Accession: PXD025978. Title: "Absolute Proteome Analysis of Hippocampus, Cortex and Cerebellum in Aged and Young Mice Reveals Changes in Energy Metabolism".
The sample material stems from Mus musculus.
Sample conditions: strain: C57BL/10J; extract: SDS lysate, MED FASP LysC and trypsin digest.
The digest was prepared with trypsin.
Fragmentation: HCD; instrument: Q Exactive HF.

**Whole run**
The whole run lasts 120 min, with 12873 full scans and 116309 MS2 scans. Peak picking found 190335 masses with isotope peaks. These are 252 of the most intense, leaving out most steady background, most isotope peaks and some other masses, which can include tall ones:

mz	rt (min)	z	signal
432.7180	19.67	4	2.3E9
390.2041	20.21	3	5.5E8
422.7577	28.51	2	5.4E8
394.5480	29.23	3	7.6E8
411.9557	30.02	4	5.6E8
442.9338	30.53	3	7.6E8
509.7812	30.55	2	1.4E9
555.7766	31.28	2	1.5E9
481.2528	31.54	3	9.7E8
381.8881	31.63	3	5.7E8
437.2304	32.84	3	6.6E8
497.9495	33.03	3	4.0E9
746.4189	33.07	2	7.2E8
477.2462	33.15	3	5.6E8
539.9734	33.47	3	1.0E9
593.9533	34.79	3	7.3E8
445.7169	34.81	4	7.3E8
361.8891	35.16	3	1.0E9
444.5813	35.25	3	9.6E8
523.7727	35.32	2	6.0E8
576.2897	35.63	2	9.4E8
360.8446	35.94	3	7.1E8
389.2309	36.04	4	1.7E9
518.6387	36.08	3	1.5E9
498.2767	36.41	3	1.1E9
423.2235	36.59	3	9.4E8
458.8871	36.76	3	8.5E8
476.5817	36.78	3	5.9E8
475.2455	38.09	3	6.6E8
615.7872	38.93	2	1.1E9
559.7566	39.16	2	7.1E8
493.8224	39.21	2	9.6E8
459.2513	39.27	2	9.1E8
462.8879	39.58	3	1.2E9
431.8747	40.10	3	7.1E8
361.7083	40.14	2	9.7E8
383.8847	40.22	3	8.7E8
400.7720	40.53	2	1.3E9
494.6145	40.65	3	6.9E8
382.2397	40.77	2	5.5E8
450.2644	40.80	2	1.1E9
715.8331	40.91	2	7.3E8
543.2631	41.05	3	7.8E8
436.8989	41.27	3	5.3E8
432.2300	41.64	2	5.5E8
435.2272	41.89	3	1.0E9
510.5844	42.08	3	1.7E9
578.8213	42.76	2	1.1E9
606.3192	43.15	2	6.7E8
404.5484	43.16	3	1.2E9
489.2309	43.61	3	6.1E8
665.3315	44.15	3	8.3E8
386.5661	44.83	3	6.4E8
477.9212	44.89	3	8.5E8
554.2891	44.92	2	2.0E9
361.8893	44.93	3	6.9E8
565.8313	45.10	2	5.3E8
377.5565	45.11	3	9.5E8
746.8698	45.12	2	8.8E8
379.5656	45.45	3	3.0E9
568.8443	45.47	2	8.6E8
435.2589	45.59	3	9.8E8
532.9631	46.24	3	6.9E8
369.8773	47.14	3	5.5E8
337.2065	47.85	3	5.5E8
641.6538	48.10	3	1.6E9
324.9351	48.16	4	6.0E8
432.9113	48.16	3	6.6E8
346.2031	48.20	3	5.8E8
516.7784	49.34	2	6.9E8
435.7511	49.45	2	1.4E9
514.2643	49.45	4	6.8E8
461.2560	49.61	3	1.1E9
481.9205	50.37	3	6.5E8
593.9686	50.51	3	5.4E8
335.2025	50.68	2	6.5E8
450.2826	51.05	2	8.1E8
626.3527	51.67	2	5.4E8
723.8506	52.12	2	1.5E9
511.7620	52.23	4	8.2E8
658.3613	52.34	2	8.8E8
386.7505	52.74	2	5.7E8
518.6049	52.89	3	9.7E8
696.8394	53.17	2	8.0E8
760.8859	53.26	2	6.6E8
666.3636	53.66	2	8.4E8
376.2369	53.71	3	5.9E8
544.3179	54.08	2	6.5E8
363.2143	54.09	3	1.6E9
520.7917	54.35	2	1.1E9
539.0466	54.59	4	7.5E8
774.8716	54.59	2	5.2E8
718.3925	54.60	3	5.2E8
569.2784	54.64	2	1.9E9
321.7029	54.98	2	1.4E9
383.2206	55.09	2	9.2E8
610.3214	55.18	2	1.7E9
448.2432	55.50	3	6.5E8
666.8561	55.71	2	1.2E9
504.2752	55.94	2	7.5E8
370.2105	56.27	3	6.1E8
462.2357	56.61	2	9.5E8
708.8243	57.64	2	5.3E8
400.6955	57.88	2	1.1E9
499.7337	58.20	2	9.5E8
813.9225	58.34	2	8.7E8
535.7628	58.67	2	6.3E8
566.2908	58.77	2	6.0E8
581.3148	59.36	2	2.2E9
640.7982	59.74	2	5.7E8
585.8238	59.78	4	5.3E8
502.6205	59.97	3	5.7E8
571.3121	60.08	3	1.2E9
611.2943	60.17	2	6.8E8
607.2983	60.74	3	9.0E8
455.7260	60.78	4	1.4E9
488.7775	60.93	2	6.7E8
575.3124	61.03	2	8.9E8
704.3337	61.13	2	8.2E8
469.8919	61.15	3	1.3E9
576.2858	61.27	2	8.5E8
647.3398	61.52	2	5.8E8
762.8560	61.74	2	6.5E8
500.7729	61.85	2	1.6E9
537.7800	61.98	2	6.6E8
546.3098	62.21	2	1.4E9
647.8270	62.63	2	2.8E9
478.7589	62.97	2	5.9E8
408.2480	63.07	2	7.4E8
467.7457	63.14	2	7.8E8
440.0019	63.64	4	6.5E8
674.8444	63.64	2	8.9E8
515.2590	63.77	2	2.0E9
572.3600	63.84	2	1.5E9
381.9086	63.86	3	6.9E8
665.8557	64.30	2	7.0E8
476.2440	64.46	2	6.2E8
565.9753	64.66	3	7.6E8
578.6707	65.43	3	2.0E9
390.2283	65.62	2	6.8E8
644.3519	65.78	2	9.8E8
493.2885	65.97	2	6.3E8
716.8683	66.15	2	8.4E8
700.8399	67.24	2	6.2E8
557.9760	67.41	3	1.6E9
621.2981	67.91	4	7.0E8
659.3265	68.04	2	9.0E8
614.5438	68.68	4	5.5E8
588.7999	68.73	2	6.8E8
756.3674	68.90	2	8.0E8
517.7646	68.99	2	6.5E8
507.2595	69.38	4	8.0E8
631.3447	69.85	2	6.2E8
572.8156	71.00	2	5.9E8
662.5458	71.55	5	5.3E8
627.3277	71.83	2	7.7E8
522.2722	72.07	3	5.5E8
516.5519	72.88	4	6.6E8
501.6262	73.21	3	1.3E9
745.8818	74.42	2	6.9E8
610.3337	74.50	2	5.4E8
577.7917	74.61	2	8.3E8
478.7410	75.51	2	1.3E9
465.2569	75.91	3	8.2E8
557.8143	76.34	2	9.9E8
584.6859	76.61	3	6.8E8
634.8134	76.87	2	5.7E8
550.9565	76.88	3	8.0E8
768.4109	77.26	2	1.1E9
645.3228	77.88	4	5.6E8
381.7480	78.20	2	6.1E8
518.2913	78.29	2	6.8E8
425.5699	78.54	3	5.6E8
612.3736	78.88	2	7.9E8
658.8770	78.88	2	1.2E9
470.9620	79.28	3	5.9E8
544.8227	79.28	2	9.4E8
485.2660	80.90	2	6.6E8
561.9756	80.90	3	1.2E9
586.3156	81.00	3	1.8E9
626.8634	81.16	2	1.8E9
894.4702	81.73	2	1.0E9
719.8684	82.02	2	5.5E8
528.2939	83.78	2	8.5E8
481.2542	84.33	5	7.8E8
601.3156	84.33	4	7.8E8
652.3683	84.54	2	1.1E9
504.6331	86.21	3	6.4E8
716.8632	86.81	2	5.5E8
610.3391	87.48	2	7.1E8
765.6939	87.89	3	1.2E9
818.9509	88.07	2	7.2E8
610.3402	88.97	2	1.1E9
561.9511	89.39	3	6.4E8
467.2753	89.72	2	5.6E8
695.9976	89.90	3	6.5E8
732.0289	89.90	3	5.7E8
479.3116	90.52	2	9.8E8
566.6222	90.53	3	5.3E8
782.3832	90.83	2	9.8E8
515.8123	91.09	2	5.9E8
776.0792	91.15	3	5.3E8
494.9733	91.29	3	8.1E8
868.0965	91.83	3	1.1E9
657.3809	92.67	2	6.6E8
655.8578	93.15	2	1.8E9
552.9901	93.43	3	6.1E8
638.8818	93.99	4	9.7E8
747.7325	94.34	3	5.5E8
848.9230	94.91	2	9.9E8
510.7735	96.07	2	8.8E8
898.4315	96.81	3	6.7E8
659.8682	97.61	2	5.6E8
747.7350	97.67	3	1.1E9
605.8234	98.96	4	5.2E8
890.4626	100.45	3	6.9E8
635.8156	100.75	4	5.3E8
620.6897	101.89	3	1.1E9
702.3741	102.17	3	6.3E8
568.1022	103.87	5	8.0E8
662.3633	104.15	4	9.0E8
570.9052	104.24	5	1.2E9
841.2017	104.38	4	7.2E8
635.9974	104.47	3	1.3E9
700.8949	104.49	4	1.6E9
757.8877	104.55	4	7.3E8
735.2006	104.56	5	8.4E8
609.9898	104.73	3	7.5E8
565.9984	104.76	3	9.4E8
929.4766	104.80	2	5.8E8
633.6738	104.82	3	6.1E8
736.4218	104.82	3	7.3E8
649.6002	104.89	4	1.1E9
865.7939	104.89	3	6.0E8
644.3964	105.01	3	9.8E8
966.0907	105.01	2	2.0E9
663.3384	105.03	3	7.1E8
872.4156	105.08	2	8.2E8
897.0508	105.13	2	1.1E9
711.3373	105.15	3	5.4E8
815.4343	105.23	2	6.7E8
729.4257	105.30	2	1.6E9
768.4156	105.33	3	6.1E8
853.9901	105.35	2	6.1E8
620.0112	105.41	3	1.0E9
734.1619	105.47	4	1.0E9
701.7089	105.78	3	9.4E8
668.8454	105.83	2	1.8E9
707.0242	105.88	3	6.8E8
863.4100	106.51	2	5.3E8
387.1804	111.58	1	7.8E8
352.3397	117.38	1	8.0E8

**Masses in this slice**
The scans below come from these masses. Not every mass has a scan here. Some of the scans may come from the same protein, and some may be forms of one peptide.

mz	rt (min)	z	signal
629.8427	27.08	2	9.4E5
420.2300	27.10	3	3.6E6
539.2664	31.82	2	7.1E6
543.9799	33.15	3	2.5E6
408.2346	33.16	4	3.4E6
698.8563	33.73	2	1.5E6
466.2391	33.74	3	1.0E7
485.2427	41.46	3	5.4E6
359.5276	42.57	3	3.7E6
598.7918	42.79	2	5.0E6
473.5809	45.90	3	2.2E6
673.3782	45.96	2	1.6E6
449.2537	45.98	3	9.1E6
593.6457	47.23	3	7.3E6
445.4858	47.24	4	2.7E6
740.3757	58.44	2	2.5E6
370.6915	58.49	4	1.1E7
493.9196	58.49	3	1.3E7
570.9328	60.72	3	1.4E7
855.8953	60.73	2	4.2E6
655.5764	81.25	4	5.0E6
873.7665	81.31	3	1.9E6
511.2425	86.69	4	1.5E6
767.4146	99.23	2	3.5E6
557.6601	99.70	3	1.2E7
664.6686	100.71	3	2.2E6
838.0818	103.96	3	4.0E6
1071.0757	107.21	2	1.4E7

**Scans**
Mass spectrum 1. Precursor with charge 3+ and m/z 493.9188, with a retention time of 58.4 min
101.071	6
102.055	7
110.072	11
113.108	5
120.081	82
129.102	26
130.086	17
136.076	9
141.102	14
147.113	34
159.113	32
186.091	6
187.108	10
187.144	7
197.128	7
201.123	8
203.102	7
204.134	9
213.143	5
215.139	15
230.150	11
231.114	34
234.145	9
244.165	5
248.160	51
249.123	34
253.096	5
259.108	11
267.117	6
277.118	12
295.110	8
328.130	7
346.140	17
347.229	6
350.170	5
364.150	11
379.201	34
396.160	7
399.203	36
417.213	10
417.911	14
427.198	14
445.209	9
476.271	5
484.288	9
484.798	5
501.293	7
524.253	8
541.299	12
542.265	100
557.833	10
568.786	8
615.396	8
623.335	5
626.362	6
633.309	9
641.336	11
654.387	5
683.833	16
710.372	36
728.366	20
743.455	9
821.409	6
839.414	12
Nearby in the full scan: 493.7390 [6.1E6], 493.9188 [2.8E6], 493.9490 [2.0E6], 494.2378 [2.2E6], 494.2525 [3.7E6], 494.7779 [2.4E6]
Interpreted peaks:
120.08 → imm(F)
147.11 → y1
129.10 → y1-H2O
130.09 → y1-NH3
683.83 → y11^2
215.14 → b2
110.07 → imm(H)
187.11 → y2-NH3
633.31 → y10^2
204.13 → y2
568.79 → y9^2
197.13 → b2-H2O
102.06 → imm(E)
187.14 → a2
Peptide candidates:
1. ITEFCHRFLEGK	fairly high
Protein: Protein disulfide-isomerase (P4hb, P09103)

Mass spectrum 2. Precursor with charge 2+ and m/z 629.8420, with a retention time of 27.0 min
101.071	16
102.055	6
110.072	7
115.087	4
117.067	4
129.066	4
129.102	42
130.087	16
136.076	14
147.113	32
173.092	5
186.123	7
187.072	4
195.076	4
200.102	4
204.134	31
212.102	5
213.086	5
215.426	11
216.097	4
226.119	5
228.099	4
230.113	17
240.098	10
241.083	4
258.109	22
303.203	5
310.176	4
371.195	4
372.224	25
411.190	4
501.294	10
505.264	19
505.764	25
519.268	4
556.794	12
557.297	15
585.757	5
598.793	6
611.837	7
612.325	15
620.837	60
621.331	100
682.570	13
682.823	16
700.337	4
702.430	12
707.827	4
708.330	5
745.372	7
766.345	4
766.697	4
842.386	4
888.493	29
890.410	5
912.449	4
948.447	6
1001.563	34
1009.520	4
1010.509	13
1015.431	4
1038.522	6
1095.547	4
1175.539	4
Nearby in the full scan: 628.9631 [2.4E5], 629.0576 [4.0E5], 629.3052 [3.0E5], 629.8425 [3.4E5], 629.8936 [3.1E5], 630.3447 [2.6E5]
Interpreted peaks:
621.33 → prec-NH3^2
620.84 → prec-H2O^2
129.10 → y1-H2O
1001.56 → y10
147.11 → y1
204.13 → y2
888.49 → y9
258.11 → b2
230.11 → a2
130.09 → y1-NH3
101.07 → a1
557.30 → y11-NH3^2
702.43 → y7
556.79 → b11^2
501.29 → y10^2
240.10 → b2-H2O
186.12 → y2-H2O
102.06 → imm(E)
1038.52 → b10-NH3
303.20 → y3
173.09 → internal AT
187.07 → internal GE
241.08 → b2-NH3
371.20 → b3
1095.55 → b11-NH3
411.19 → b4-NH3
519.27 → b10-H2O^2
Peptide candidates:
1. QELGEARATVGK	high
Protein: Prefoldin subunit 6 (Pfdn6, Q03958)

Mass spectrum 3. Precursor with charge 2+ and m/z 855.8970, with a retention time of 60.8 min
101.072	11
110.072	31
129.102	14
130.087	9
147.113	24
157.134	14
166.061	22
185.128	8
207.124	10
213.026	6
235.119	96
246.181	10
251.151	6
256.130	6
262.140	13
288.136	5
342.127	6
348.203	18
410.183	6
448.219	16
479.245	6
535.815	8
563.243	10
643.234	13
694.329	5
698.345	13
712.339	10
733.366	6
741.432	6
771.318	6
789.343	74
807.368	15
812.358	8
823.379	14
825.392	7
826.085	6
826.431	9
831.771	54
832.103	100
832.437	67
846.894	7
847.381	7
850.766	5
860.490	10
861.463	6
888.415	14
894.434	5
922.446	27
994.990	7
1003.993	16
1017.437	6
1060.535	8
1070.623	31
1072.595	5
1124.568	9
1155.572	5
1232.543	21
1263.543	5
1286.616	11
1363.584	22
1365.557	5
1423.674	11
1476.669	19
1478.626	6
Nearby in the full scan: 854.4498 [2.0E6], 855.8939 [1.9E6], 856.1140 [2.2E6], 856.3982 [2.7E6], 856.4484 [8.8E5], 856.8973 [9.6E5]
Interpreted peaks:
235.12 → b2
789.34 → y6
110.07 → imm(H)
922.45 → b8
147.11 → y1
1363.58 → y11
1232.54 → y10
1476.67 → y12
348.20 → b3
448.22 → y3
807.37 → y13^2
823.38 → b7
888.42 → y7
129.10 → y1-H2O
643.23 → internal PEDWD
262.14 → y2
101.07 → imm(Q)
563.24 → y4
207.12 → a2
130.09 → y1-NH3
846.89 → prec-H2O^2
847.38 → prec-NH3^2
251.15 → internal HL
479.25 → b4
342.13 → internal PED
694.33 → b6
Peptide candidates:
1. PHLMSQEVPEDWDK	high
Protein: Protein disulfide-isomerase (P4hb, P09103)

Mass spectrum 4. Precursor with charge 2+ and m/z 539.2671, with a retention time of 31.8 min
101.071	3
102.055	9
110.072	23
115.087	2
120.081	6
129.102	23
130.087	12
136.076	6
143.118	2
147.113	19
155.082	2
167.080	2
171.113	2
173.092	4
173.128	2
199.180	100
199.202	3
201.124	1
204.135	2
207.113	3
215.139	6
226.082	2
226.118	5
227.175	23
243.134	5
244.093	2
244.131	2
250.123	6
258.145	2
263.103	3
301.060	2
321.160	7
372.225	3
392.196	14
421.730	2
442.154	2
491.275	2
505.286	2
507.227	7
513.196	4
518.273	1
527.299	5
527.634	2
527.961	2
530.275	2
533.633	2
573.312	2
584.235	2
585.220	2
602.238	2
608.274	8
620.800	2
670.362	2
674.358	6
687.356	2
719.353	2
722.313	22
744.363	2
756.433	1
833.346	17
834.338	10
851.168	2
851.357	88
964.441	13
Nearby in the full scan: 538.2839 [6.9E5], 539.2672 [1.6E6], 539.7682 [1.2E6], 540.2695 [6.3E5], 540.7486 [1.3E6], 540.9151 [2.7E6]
Interpreted peaks:
199.18 → a2
851.36 → y8
129.10 → y1-H2O
227.18 → b2
722.31 → y7
147.11 → y1
833.35 → y8-H2O
392.20 → y4
964.44 → y9
130.09 → y1-NH3
834.34 → y8-NH3
102.06 → imm(E)
608.27 → y6
321.16 → y3
507.23 → y5
215.14 → internal IE-CO
250.12 → y2
243.13 → internal IE
226.08 → internal EN-H2O
244.09 → internal EN
Peptide candidates:
1. LIENTDAACK	high
Protein: Glutathione S-transferase kappa 1 (Gstk1, Q9DCM2)

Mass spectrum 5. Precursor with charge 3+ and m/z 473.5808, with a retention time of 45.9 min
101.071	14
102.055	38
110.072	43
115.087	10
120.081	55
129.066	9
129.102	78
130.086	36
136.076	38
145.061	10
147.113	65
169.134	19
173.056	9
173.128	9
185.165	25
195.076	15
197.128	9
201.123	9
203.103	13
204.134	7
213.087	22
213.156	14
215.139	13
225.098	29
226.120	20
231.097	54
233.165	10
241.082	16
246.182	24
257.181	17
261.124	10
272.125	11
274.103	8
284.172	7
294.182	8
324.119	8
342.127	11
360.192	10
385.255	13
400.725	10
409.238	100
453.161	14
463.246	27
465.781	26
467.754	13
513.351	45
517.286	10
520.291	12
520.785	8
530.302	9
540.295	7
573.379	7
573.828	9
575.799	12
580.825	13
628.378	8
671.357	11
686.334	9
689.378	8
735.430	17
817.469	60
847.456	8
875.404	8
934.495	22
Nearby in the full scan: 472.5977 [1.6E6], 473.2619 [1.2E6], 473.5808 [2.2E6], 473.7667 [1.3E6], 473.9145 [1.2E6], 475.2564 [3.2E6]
Interpreted peaks:
409.24 → y7^2
129.10 → y1-H2O
147.11 → y1
817.47 → y7
120.08 → imm(F)
231.10 → a2
102.06 → a1
130.09 → y1-NH3
465.78 → y8^2
241.08 → b2-H2O
101.07 → imm(Q)
580.83 → y10^2
342.13 → b3-H2O
400.73 → y7-NH3^2
530.30 → y9^2
Peptide candidates:
1. EETEIPARAFQK	fairly high
Protein: Caveolae-associated protein 3 (Cavin3, Q91VJ2)

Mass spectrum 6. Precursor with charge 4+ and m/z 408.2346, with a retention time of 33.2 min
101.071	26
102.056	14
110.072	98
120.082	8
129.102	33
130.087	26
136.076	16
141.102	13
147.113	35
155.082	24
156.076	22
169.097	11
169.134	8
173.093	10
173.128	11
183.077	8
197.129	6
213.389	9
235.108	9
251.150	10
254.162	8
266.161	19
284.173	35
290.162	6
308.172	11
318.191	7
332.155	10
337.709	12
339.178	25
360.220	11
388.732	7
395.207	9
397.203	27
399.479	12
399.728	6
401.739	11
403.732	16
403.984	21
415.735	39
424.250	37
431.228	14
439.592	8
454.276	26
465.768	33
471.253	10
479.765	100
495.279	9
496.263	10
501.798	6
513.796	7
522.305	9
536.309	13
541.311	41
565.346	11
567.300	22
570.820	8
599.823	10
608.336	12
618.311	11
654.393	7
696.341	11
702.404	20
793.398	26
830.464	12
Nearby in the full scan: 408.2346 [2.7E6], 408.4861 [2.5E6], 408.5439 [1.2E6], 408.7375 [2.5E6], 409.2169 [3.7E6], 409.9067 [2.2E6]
Interpreted peaks:
479.77 → b8-H2O^2
110.07 → imm(H)
541.31 → y5
415.74 → b7-H2O^2
147.11 → y1
284.17 → y2
129.10 → y1-H2O
101.07 → imm(Q)
130.09 → y1-NH3
454.28 → y4
403.98 → prec-NH3^4
702.40 → b6-H2O
266.16 → y2-H2O
403.73 → prec-H2O^4
102.06 → a1
536.31 → b9-H2O^2
608.34 → b11-H2O^2
830.46 → b7-H2O
565.35 → b5-H2O
308.17 → internal GLH
251.15 → internal LH
173.09 → a2
495.28 → b13^3
395.21 → internal SGLH
439.59 → y11^3
183.08 → b2-H2O
654.39 → y6
Peptide candidates:
1. EALIRHQQLSGLHK	fairly high
Protein: RNA-binding protein 10 (Rbm10, Q99KG3)

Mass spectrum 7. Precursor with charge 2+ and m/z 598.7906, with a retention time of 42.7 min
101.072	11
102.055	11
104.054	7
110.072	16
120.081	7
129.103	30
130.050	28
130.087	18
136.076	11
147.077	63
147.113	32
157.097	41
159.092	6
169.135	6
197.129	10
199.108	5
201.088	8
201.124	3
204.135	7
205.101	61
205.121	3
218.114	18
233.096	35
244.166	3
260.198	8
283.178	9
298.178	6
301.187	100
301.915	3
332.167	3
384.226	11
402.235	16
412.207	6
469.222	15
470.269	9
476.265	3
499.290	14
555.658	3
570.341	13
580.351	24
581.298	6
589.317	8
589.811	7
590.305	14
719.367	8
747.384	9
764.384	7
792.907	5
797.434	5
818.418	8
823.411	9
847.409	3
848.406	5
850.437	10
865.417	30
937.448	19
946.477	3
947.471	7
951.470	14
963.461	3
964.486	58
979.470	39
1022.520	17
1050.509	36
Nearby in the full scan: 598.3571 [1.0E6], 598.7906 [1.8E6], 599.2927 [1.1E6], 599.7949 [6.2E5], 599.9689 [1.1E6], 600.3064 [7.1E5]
Interpreted peaks:
147.08 → y1
205.10 → a2
964.49 → y8
979.47 → b8
1050.51 → b9
233.10 → b2
865.42 → y7
130.05 → y1-NH3
218.11 → y2
951.47 → a8
101.07 → imm(Q)
102.06 → imm(E)
589.32 → b5
201.09 → y2-NH3
120.08 → imm(F)
947.47 → y8-NH3
104.05 → imm(M)
201.12 → internal VT
946.48 → y8-H2O
847.41 → y7-H2O
332.17 → b3
Peptide candidates:
1. TMVTRFNEAQ	high
Protein: RNA-binding protein 10 (Rbm10, Q99KG3)

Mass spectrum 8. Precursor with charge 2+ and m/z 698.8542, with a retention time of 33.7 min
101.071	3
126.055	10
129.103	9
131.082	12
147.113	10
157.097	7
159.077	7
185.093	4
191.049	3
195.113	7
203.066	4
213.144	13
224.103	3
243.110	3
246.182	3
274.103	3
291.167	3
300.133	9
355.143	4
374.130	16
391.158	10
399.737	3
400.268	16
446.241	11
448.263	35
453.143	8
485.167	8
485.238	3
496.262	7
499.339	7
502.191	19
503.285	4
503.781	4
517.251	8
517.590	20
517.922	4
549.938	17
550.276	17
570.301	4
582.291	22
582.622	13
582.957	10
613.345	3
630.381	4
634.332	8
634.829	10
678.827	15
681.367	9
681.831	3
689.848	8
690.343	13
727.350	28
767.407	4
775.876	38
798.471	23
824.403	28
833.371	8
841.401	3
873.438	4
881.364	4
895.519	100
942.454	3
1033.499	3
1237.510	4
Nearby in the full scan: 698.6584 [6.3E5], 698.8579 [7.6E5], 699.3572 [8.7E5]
Interpreted peaks:
895.52 → y8
448.26 → y8^2
798.47 → y7
502.19 → b5
400.27 → y3
374.13 → b4
690.34 → prec-NH3^2
147.11 → y1
129.10 → y1-H2O
300.13 → internal GNQ
689.85 → prec-H2O^2
485.17 → b5-NH3
499.34 → y4
496.26 → internal PPAMV
503.78 → y9-NH3^2
630.38 → y5
203.07 → b2
399.74 → y7^2
613.35 → y5-NH3
101.07 → imm(Q)
Peptide candidates:
1. DSGNQPPAMVPRK	high
Protein: Glutathione S-transferase kappa 1 (Gstk1, Q9DCM2)

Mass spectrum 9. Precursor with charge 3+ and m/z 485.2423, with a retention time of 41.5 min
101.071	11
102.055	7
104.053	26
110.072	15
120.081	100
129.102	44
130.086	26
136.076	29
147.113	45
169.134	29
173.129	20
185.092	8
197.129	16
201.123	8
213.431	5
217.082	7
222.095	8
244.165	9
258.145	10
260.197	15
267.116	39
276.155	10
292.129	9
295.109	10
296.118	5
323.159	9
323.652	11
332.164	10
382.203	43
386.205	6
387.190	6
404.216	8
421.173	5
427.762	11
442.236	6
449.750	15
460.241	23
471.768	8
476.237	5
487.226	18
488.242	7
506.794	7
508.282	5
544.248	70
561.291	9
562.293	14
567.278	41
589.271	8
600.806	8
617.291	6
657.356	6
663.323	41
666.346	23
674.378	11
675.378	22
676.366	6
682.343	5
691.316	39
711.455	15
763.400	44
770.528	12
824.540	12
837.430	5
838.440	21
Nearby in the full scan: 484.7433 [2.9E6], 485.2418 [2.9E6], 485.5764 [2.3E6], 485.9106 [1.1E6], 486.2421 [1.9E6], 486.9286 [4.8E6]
Interpreted peaks:
120.08 → imm(F)
544.25 → b6
147.11 → y1
129.10 → y1-H2O
763.40 → y6
382.20 → y6^2
567.28 → y4
663.32 → a7
691.32 → b7
169.13 → internal PV-CO
136.08 → imm(Y)
130.09 → y1-NH3
666.35 → y5
487.23 → b5
197.13 → internal PV
101.07 → imm(Q)
276.16 → y2
258.15 → y2-H2O
292.13 → internal YQ
404.22 → y3
102.06 → imm(E)
387.19 → y3-NH3
617.29 → internal PVYQE
386.21 → y3-H2O
421.17 → internal YQE
Peptide candidates:
1. GRASDGFPVYQEK	high
Protein: Ankyrin repeat and MYND domain-containing protein 2 (Ankmy2, Q3TPE9)

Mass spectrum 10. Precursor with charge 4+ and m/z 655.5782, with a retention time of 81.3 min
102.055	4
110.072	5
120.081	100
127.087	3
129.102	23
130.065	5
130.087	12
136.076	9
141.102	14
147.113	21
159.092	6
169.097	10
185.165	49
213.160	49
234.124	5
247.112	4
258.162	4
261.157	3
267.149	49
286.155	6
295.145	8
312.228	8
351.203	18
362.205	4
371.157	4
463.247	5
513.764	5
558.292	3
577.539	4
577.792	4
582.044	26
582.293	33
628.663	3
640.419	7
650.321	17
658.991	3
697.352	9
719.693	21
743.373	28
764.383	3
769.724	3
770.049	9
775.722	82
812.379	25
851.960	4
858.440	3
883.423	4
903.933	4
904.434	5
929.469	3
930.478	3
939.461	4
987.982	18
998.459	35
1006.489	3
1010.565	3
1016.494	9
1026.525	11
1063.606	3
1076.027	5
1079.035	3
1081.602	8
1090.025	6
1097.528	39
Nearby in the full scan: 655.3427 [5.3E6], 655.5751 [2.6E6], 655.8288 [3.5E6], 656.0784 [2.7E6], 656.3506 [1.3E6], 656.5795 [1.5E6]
Interpreted peaks:
120.08 → imm(F)
775.72 → y21^3
213.16 → internal VI
267.15 → a2
185.17 → internal VI-CO
582.29 → y21^4 iso1
743.37 → y20^3
582.04 → y21^4
129.10 → y1-H2O
719.69 → y19^3
147.11 → y1
351.20 → y3
650.32 → y11^2
141.10 → internal PA-CO
130.09 → y1-NH3
169.10 → internal PA
136.08 → imm(Y)
295.15 → b2
883.42 → b16-H2O^2
102.06 → imm(E)
628.66 → y16^3
1079.04 → y19^2
764.38 → y13^2
Peptide candidates:
1. FFPASADRTVIDYNGERTLDGFK	fairly high
Protein: Protein disulfide-isomerase (P4hb, P09103)

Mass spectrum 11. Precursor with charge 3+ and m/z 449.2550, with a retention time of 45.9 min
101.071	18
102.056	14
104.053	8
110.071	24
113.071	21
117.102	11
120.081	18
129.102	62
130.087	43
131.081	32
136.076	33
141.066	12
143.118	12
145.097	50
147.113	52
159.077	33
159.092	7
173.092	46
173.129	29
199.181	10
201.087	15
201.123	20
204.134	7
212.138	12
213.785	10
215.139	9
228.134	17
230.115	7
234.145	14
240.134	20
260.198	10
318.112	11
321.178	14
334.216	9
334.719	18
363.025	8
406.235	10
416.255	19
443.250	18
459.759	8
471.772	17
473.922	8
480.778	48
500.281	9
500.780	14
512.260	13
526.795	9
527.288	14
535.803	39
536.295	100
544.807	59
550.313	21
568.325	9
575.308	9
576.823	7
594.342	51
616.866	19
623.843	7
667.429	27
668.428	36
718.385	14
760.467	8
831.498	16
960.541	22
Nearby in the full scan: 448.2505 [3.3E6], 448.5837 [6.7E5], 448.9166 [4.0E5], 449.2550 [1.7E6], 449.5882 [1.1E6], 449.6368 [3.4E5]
Interpreted peaks:
536.30 → y10-NH3^2
129.10 → y1-H2O
544.81 → y10^2
147.11 → y1
594.34 → y11^2
480.78 → y9^2
173.09 → internal EA-CO
130.09 → y1-NH3
535.80 → y10-H2O^2
159.08 → b2
131.08 → a2
173.13 → internal TV-CO
960.54 → y9
201.12 → internal TV
240.13 → b3-H2O
416.26 → y8^2
443.25 → prec-H2O^3
101.07 → imm(Q)
471.77 → y9-H2O^2
228.13 → internal VQ
831.50 → y8
201.09 → internal EA
102.06 → imm(E)
321.18 → y3
234.15 → y2
141.07 → b2-H2O
760.47 → y7
Peptide candidates:
1. GTVQEAGRLLSSK	high
Protein: Ankyrin repeat and MYND domain-containing protein 2 (Ankmy2, Q3TPE9)

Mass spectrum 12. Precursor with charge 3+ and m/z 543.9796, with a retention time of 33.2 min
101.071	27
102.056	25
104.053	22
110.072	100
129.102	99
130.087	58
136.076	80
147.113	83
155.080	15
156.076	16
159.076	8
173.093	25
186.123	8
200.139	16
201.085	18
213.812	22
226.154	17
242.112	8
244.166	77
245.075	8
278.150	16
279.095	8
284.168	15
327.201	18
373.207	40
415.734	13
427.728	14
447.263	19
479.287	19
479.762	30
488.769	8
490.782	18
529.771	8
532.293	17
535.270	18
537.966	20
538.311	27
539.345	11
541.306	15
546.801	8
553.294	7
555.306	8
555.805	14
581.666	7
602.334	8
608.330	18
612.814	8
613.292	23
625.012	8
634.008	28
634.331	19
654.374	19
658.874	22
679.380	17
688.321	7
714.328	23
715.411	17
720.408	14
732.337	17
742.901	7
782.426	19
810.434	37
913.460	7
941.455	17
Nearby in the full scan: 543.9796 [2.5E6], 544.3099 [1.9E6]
The same neutral mass as scan 6, in a different charge state and at about the same time. Shared peaks include scan 6's y1, y2 and y5.
Interpreted peaks:
110.07 → imm(H)
129.10 → y1-H2O
147.11 → y1
130.09 → y1-NH3
479.76 → b8-H2O^2
101.07 → imm(Q)
102.06 → a1
173.09 → a2
658.87 → y11^2
537.97 → prec-H2O^3
608.33 → b11-H2O^2
201.09 → b2
715.41 → y12^2
284.17 → y2
541.31 → y5
720.41 → b6
415.73 → b7-H2O^2
602.33 → y10^2
488.77 → b8^2
Peptide candidates:
1. EALIRHQQLSGLHK	high
Protein: RNA-binding protein 10 (Rbm10, Q99KG3)

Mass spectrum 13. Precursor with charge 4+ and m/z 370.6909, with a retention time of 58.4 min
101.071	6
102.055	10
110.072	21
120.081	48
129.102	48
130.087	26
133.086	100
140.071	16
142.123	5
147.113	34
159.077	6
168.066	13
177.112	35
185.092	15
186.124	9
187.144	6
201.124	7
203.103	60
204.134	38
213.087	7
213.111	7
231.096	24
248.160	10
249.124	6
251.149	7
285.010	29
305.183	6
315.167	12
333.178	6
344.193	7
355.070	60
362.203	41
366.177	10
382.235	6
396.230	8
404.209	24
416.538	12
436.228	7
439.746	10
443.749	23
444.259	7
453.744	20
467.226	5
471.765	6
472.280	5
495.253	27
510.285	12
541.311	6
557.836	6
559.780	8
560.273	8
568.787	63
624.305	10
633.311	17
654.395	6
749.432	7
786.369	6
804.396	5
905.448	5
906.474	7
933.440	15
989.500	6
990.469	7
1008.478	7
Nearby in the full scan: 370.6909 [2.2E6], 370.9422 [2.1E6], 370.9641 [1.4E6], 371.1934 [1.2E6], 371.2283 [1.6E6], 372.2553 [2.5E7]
The same neutral mass as scan 1, in a different charge state and at about the same time. Recurring here: scan 1's y1, y2, y9^2 and y10^2.
Interpreted peaks:
568.79 → y9^2
129.10 → y1-H2O
120.08 → imm(F)
204.13 → y2
147.11 → y1
495.25 → y8^2
130.09 → y1-NH3
443.75 → y7^2
110.07 → imm(H)
633.31 → y10^2
315.17 → y3-H2O
102.06 → imm(E)
624.31 → y10-H2O^2
186.12 → y2-H2O
560.27 → y9-NH3^2
559.78 → y9-H2O^2
749.43 → y6
333.18 → y3
989.50 → y8
187.14 → a2
Peptide candidates:
1. ITEFCHRFLEGK	high
Protein: Protein disulfide-isomerase (P4hb, P09103)
Another precursor seems to contribute: DLHLGDRVLVGGTK (4+, m/z 370.71): y2 248.16, y3 305.18, y4 362.20, b3 366.18, b8 906.47

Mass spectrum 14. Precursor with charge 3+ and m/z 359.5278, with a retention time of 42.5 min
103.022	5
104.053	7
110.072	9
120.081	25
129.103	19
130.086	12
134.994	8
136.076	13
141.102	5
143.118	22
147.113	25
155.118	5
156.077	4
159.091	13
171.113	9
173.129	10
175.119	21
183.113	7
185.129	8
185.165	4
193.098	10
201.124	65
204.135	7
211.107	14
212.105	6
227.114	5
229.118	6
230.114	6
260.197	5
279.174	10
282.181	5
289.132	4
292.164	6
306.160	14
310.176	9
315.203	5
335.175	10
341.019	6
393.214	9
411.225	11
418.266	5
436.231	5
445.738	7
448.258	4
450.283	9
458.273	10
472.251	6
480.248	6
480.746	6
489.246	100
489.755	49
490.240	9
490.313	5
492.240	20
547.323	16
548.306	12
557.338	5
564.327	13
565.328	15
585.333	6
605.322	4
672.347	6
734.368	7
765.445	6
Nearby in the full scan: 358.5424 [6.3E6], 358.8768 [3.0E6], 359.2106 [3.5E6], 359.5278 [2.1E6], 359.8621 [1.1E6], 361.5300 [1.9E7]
Interpreted peaks:
175.12 → y1
492.24 → y3
306.16 → y2
159.09 → imm(W)
445.74 → y6^2
734.37 → y5
104.05 → imm(M)
480.75 → y7-NH3^2
480.25 → y7-H2O^2
585.33 → b5
472.25 → b4
557.34 → a5
605.32 → y4
289.13 → y2-NH3
Peptide candidates:
1. VSREIWMR	high
Protein: Glutathione S-transferase kappa 1 (Gstk1, Q9DCM2)

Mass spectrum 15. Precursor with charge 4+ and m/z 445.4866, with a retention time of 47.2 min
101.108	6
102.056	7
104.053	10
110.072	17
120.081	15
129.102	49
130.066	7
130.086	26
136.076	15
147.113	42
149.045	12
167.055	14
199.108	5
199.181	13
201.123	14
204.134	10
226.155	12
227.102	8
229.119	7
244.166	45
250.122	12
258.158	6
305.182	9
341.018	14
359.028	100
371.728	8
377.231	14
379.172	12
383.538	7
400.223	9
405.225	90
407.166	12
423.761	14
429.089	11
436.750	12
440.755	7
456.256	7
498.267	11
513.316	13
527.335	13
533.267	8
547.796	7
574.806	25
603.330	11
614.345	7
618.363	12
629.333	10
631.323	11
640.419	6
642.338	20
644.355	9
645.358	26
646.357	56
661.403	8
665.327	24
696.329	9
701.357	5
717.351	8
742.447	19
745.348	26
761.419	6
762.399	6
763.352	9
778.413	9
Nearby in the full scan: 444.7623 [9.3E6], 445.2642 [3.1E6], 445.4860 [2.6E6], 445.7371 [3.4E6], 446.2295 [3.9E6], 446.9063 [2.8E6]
Interpreted peaks:
405.23 → b3
129.10 → y1-H2O
147.11 → y1
130.09 → y1-NH3
574.81 → y12^2
742.45 → y8
110.07 → imm(H)
120.08 → imm(F)
377.23 → a3
407.17 → internal PGDH
631.32 → b5
204.13 → y2
305.18 → y3
371.73 → y8^2
102.06 → imm(E)
383.54 → y12^3
101.11 → imm(K)
258.16 → b2
Peptide candidates:
1. RTFPEPGDHPGVLATGK	fairly high
Protein: Uridine-cytidine kinase 1 (Uck1, P52623)

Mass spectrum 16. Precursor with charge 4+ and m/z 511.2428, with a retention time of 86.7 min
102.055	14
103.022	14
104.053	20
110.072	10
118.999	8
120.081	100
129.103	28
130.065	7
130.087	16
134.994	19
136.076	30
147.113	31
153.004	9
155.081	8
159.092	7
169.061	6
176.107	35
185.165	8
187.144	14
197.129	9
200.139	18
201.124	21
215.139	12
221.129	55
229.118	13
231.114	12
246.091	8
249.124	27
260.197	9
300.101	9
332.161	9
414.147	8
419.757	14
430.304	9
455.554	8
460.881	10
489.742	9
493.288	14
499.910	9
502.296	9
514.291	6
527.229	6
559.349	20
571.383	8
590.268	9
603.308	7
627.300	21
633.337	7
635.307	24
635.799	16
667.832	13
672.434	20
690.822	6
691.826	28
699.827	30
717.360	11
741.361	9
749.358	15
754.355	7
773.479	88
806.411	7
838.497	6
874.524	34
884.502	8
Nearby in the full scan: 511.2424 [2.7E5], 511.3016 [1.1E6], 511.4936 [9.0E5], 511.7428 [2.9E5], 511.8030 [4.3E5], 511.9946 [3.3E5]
Interpreted peaks: none
Peptide candidates: none found
A peptide near this m/z would explain some peaks: FTTLEGLLK (2+, m/z 511.30): y1 147.11, b2 249.12, y2 260.20, y4 430.30, y5 559.35, y6 672.43, y7 773.48, y8 874.52

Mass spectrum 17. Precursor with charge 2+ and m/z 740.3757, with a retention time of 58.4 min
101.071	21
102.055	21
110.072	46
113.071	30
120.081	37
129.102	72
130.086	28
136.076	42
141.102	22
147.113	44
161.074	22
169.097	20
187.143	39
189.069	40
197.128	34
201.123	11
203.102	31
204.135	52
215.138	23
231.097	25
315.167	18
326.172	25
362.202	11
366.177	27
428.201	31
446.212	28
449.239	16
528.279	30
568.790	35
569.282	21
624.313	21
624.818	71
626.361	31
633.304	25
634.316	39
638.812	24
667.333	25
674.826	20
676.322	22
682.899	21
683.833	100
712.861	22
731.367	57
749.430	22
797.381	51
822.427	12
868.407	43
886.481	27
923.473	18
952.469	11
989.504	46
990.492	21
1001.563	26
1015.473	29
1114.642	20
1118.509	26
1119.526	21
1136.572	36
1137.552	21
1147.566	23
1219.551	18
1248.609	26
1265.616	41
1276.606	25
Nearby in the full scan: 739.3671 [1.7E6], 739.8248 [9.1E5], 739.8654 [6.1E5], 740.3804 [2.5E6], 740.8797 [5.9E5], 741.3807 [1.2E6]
Same neutral mass as scan 1, at another charge and at about the same time. The peaks in common include that scan's b2, y1, y2, y9^2, y10^2 and y11^2.
Interpreted peaks:
683.83 → y11^2
129.10 → y1-H2O
731.37 → prec-H2O^2
204.14 → y2
110.07 → imm(H)
989.50 → y8
147.11 → y1
1265.62 → y10
187.14 → a2
120.08 → imm(F)
1136.57 → y9
568.79 → y9^2
197.13 → b2-H2O
203.10 → internal TE-CO
130.09 → y1-NH3
886.48 → y7
326.17 → b3-H2O
1276.61 → b10
667.33 → b11^2
231.10 → internal TE
633.30 → y10^2
638.81 → b10^2
1147.57 → b9
215.14 → b2
749.43 → y6
102.06 → imm(E)
1119.53 → y9-NH3
624.31 → y10-H2O^2
674.83 → y11-H2O^2
315.17 → y3-H2O
Peptide candidates:
1. ITEFCHRFLEGK	high
Protein: Protein disulfide-isomerase (P4hb, P09103)
Another precursor seems to contribute: GMATCFAYGQTGSGK (2+, m/z 739.82): b2 189.07, y5 449.24, y7 634.32, y8 797.38, y12 1219.55

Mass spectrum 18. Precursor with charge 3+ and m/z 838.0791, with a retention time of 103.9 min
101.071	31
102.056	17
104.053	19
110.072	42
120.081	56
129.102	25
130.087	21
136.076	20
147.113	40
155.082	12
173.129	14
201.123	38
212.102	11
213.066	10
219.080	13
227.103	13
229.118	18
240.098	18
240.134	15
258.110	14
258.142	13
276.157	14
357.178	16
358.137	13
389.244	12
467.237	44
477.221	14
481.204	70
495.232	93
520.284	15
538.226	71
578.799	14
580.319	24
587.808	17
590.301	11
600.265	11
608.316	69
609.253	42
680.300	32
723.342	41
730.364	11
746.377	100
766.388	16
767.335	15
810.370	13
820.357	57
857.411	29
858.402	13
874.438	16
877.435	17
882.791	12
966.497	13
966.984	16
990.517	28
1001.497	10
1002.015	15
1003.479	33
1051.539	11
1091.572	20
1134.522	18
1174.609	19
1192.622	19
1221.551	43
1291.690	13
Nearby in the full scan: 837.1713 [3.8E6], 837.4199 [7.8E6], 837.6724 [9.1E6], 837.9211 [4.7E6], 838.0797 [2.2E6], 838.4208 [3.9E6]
Interpreted peaks:
746.38 → y6
120.08 → imm(F)
1221.55 → y10
147.11 → y1
1003.48 → y8
101.07 → imm(Q)
857.41 → y7-NH3
990.52 → b9
129.10 → y1-H2O
130.09 → y1-NH3
1091.57 → b10
1174.61 → b11-H2O
104.05 → imm(M)
1192.62 → b11
1134.52 → y9
102.06 → imm(E)
877.44 → b8
587.81 → b11-H2O^2
874.44 → y7
357.18 → b7-NH3^2
520.28 → y4
240.13 → b3-H2O
276.16 → y2
1291.69 → b12
258.14 → b3
389.24 → y3
730.36 → b7
Peptide candidates:
1. GSINAMRFLTTVSMEQPEMLEK	high
Protein: Glutathione S-transferase kappa 1 (Gstk1, Q9DCM2)

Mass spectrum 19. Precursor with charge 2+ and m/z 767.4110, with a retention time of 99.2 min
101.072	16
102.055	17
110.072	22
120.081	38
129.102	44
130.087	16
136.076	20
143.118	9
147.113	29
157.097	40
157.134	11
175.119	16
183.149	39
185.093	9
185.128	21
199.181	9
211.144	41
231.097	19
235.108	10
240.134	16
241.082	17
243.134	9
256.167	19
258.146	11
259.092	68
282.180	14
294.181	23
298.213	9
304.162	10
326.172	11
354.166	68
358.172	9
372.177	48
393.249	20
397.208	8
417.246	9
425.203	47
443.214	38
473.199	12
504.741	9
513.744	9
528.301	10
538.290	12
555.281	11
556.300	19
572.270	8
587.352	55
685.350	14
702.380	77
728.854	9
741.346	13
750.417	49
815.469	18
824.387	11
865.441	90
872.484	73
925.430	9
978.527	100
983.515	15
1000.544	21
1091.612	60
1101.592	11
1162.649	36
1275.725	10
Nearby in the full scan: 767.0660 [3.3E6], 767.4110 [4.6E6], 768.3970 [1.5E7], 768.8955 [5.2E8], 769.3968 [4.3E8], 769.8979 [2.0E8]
Interpreted peaks:
978.53 → y9
865.44 → y8
259.09 → b2
354.17 → b3-H2O
1091.61 → y10
750.42 → y7
372.18 → b3
425.20 → b4-H2O
129.10 → y1-H2O
120.08 → imm(F)
443.21 → b4
1162.65 → y11
147.11 → y1
294.18 → y2
185.13 → internal LA
393.25 → y3
556.30 → b5
231.10 → a2
241.08 → b2-H2O
102.06 → a1
130.09 → y1-NH3
538.29 → b5-H2O
157.13 → internal LA-CO
1275.73 → y12
528.30 → a5
243.13 → internal EL
358.17 → internal GSNV
298.21 → internal LAL
Peptide candidates:
1. EELALLDGSNVVFK	high
Protein: Prefoldin subunit 6 (Pfdn6, Q03958)
Another precursor seems to contribute: GVVPLAGTDGETTTQGLDGLLER (3+, m/z 767.07): b2 157.10, y1 175.12, b3 256.17, y2 304.16, y3 417.25, y5 587.35, y6 702.38, y8 872.48, y9 1000.54, y10 1101.59

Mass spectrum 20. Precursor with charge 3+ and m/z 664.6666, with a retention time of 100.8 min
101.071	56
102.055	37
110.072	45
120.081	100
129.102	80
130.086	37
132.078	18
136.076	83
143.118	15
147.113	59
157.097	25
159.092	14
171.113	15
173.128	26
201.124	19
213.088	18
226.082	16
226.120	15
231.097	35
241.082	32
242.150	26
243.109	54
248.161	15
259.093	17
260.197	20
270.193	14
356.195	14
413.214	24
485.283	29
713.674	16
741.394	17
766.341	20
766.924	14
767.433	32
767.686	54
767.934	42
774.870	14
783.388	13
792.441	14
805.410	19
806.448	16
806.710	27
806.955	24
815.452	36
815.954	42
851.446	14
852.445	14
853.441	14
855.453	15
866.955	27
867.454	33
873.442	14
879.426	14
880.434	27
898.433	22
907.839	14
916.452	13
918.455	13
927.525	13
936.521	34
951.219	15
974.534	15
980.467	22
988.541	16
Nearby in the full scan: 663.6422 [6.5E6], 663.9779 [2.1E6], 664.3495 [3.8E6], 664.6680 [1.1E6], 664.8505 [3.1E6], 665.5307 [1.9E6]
Interpreted peaks:
129.10 → y1-H2O
147.11 → y1
815.95 → y14^2 iso1
767.93 → y13^2 iso2
102.06 → a1
130.09 → y1-NH3
815.45 → y14^2
231.10 → a2
867.45 → y15^2 iso1
767.43 → y13^2 iso1
241.08 → b2-H2O
880.43 → b8-H2O
866.96 → y15^2
806.96 → y14-H2O^2 iso1
980.47 → y8
766.34 → y6
259.09 → b2
806.45 → y14-H2O^2
248.16 → y2
766.92 → y13^2
879.43 → y7
Peptide candidates:
1. EECPAVRLITLEEEMTK as its M+1 isotope	high
Protein: Protein disulfide-isomerase (P4hb, P09103)

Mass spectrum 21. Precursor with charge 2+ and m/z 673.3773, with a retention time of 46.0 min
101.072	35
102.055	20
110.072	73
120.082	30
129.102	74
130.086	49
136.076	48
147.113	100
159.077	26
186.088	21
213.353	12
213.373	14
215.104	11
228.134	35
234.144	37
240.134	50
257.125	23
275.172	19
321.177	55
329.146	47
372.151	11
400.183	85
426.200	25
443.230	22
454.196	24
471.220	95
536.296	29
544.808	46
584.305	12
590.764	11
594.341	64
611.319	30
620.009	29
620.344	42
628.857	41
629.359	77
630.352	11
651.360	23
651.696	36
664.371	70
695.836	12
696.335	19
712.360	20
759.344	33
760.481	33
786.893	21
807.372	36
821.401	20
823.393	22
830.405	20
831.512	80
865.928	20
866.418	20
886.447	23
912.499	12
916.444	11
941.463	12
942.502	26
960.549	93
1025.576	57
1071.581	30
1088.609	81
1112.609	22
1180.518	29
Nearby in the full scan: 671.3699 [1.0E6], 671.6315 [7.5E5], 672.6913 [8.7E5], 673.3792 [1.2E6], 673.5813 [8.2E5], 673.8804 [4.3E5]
Same neutral mass as scan 11, at another charge and at about the same time. Recurring here: scan 11's b2, y1, y2, y3, y8, y9, y10^2 and y11^2.
Interpreted peaks:
147.11 → y1
960.55 → y9
1088.61 → y10
831.51 → y8
129.10 → y1-H2O
664.37 → prec-H2O^2
594.34 → y11^2
1025.58 → b10
321.18 → y3
240.13 → b3-H2O
130.09 → y1-NH3
329.15 → internal QEA
544.81 → y10^2
234.14 → y2
101.07 → imm(Q)
228.13 → internal VQ
1071.58 → y10-NH3
536.30 → y10-NH3^2
159.08 → b2
1112.61 → b11
102.06 → imm(E)
912.50 → b9
Peptide candidates:
1. GTVQEAGRLLSSK	high
Protein: Ankyrin repeat and MYND domain-containing protein 2 (Ankmy2, Q3TPE9)

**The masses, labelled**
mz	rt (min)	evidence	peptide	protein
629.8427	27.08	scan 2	QELGEARATVGK	Pfdn6
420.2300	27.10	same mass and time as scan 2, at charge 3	QELGEARATVGK	Pfdn6
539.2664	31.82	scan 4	LIENTDAACK	Gstk1
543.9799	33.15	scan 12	EALIRHQQLSGLHK	Rbm10
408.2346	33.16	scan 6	EALIRHQQLSGLHK	Rbm10
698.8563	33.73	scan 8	DSGNQPPAMVPRK	Gstk1
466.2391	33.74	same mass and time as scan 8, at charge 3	DSGNQPPAMVPRK	Gstk1
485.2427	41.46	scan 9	GRASDGFPVYQEK	Ankmy2
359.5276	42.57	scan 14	VSREIWMR	Gstk1
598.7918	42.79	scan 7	TMVTRFNEAQ	Rbm10
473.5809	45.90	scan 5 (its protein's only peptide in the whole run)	EETEIPARAFQK	Cavin3 (rests on one peptide)
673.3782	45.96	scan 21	GTVQEAGRLLSSK	Ankmy2
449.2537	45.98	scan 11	GTVQEAGRLLSSK	Ankmy2
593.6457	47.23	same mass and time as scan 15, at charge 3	RTFPEPGDHPGVLATGK	Uck1
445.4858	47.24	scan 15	RTFPEPGDHPGVLATGK	Uck1
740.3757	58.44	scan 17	ITEFCHRFLEGK	P4hb
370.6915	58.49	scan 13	ITEFCHRFLEGK	P4hb
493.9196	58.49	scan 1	ITEFCHRFLEGK	P4hb
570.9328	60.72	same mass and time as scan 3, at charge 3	PHLMSQEVPEDWDK	P4hb
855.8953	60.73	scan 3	PHLMSQEVPEDWDK	P4hb
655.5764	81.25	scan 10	FFPASADRTVIDYNGERTLDGFK	P4hb
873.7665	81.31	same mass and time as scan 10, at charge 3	FFPASADRTVIDYNGERTLDGFK	P4hb
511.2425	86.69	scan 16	unlabelled	-
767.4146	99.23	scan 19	EELALLDGSNVVFK	Pfdn6
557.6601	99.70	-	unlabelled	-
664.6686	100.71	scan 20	EECPAVRLITLEEEMTK as its M+1 isotope	P4hb
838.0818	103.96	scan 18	GSINAMRFLTTVSMEQPEMLEK	Gstk1
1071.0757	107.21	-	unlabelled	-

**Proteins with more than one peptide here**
- Scans 1, 3, 10, 13, 17 and 20: 4 peptides of Protein disulfide-isomerase (P4hb, P09103). These scans cover residues 312-328, 341-352, 355-368 and 447-469 of its 509 residues.
- Scans 2 and 19: 2 peptides of Prefoldin subunit 6 (Pfdn6, Q03958). These scans cover residues 45-58 and 67-78 of its 127 residues.
- Scans 4, 8, 14 and 18: 4 peptides of Glutathione S-transferase kappa 1 (Gstk1, Q9DCM2). These scans cover residues 50-62, 95-124 and 168-177 of its 226 residues.
- Scans 6, 7 and 12: 2 peptides of RNA-binding protein 10 (Rbm10, Q99KG3). These scans cover residues 772-785 and 921-930 of its 930 residues.
- Scans 9, 11 and 21: 2 peptides of Ankyrin repeat and MYND domain-containing protein 2 (Ankmy2, Q3TPE9). These scans cover residues 23-35 and 253-265 of its 440 residues.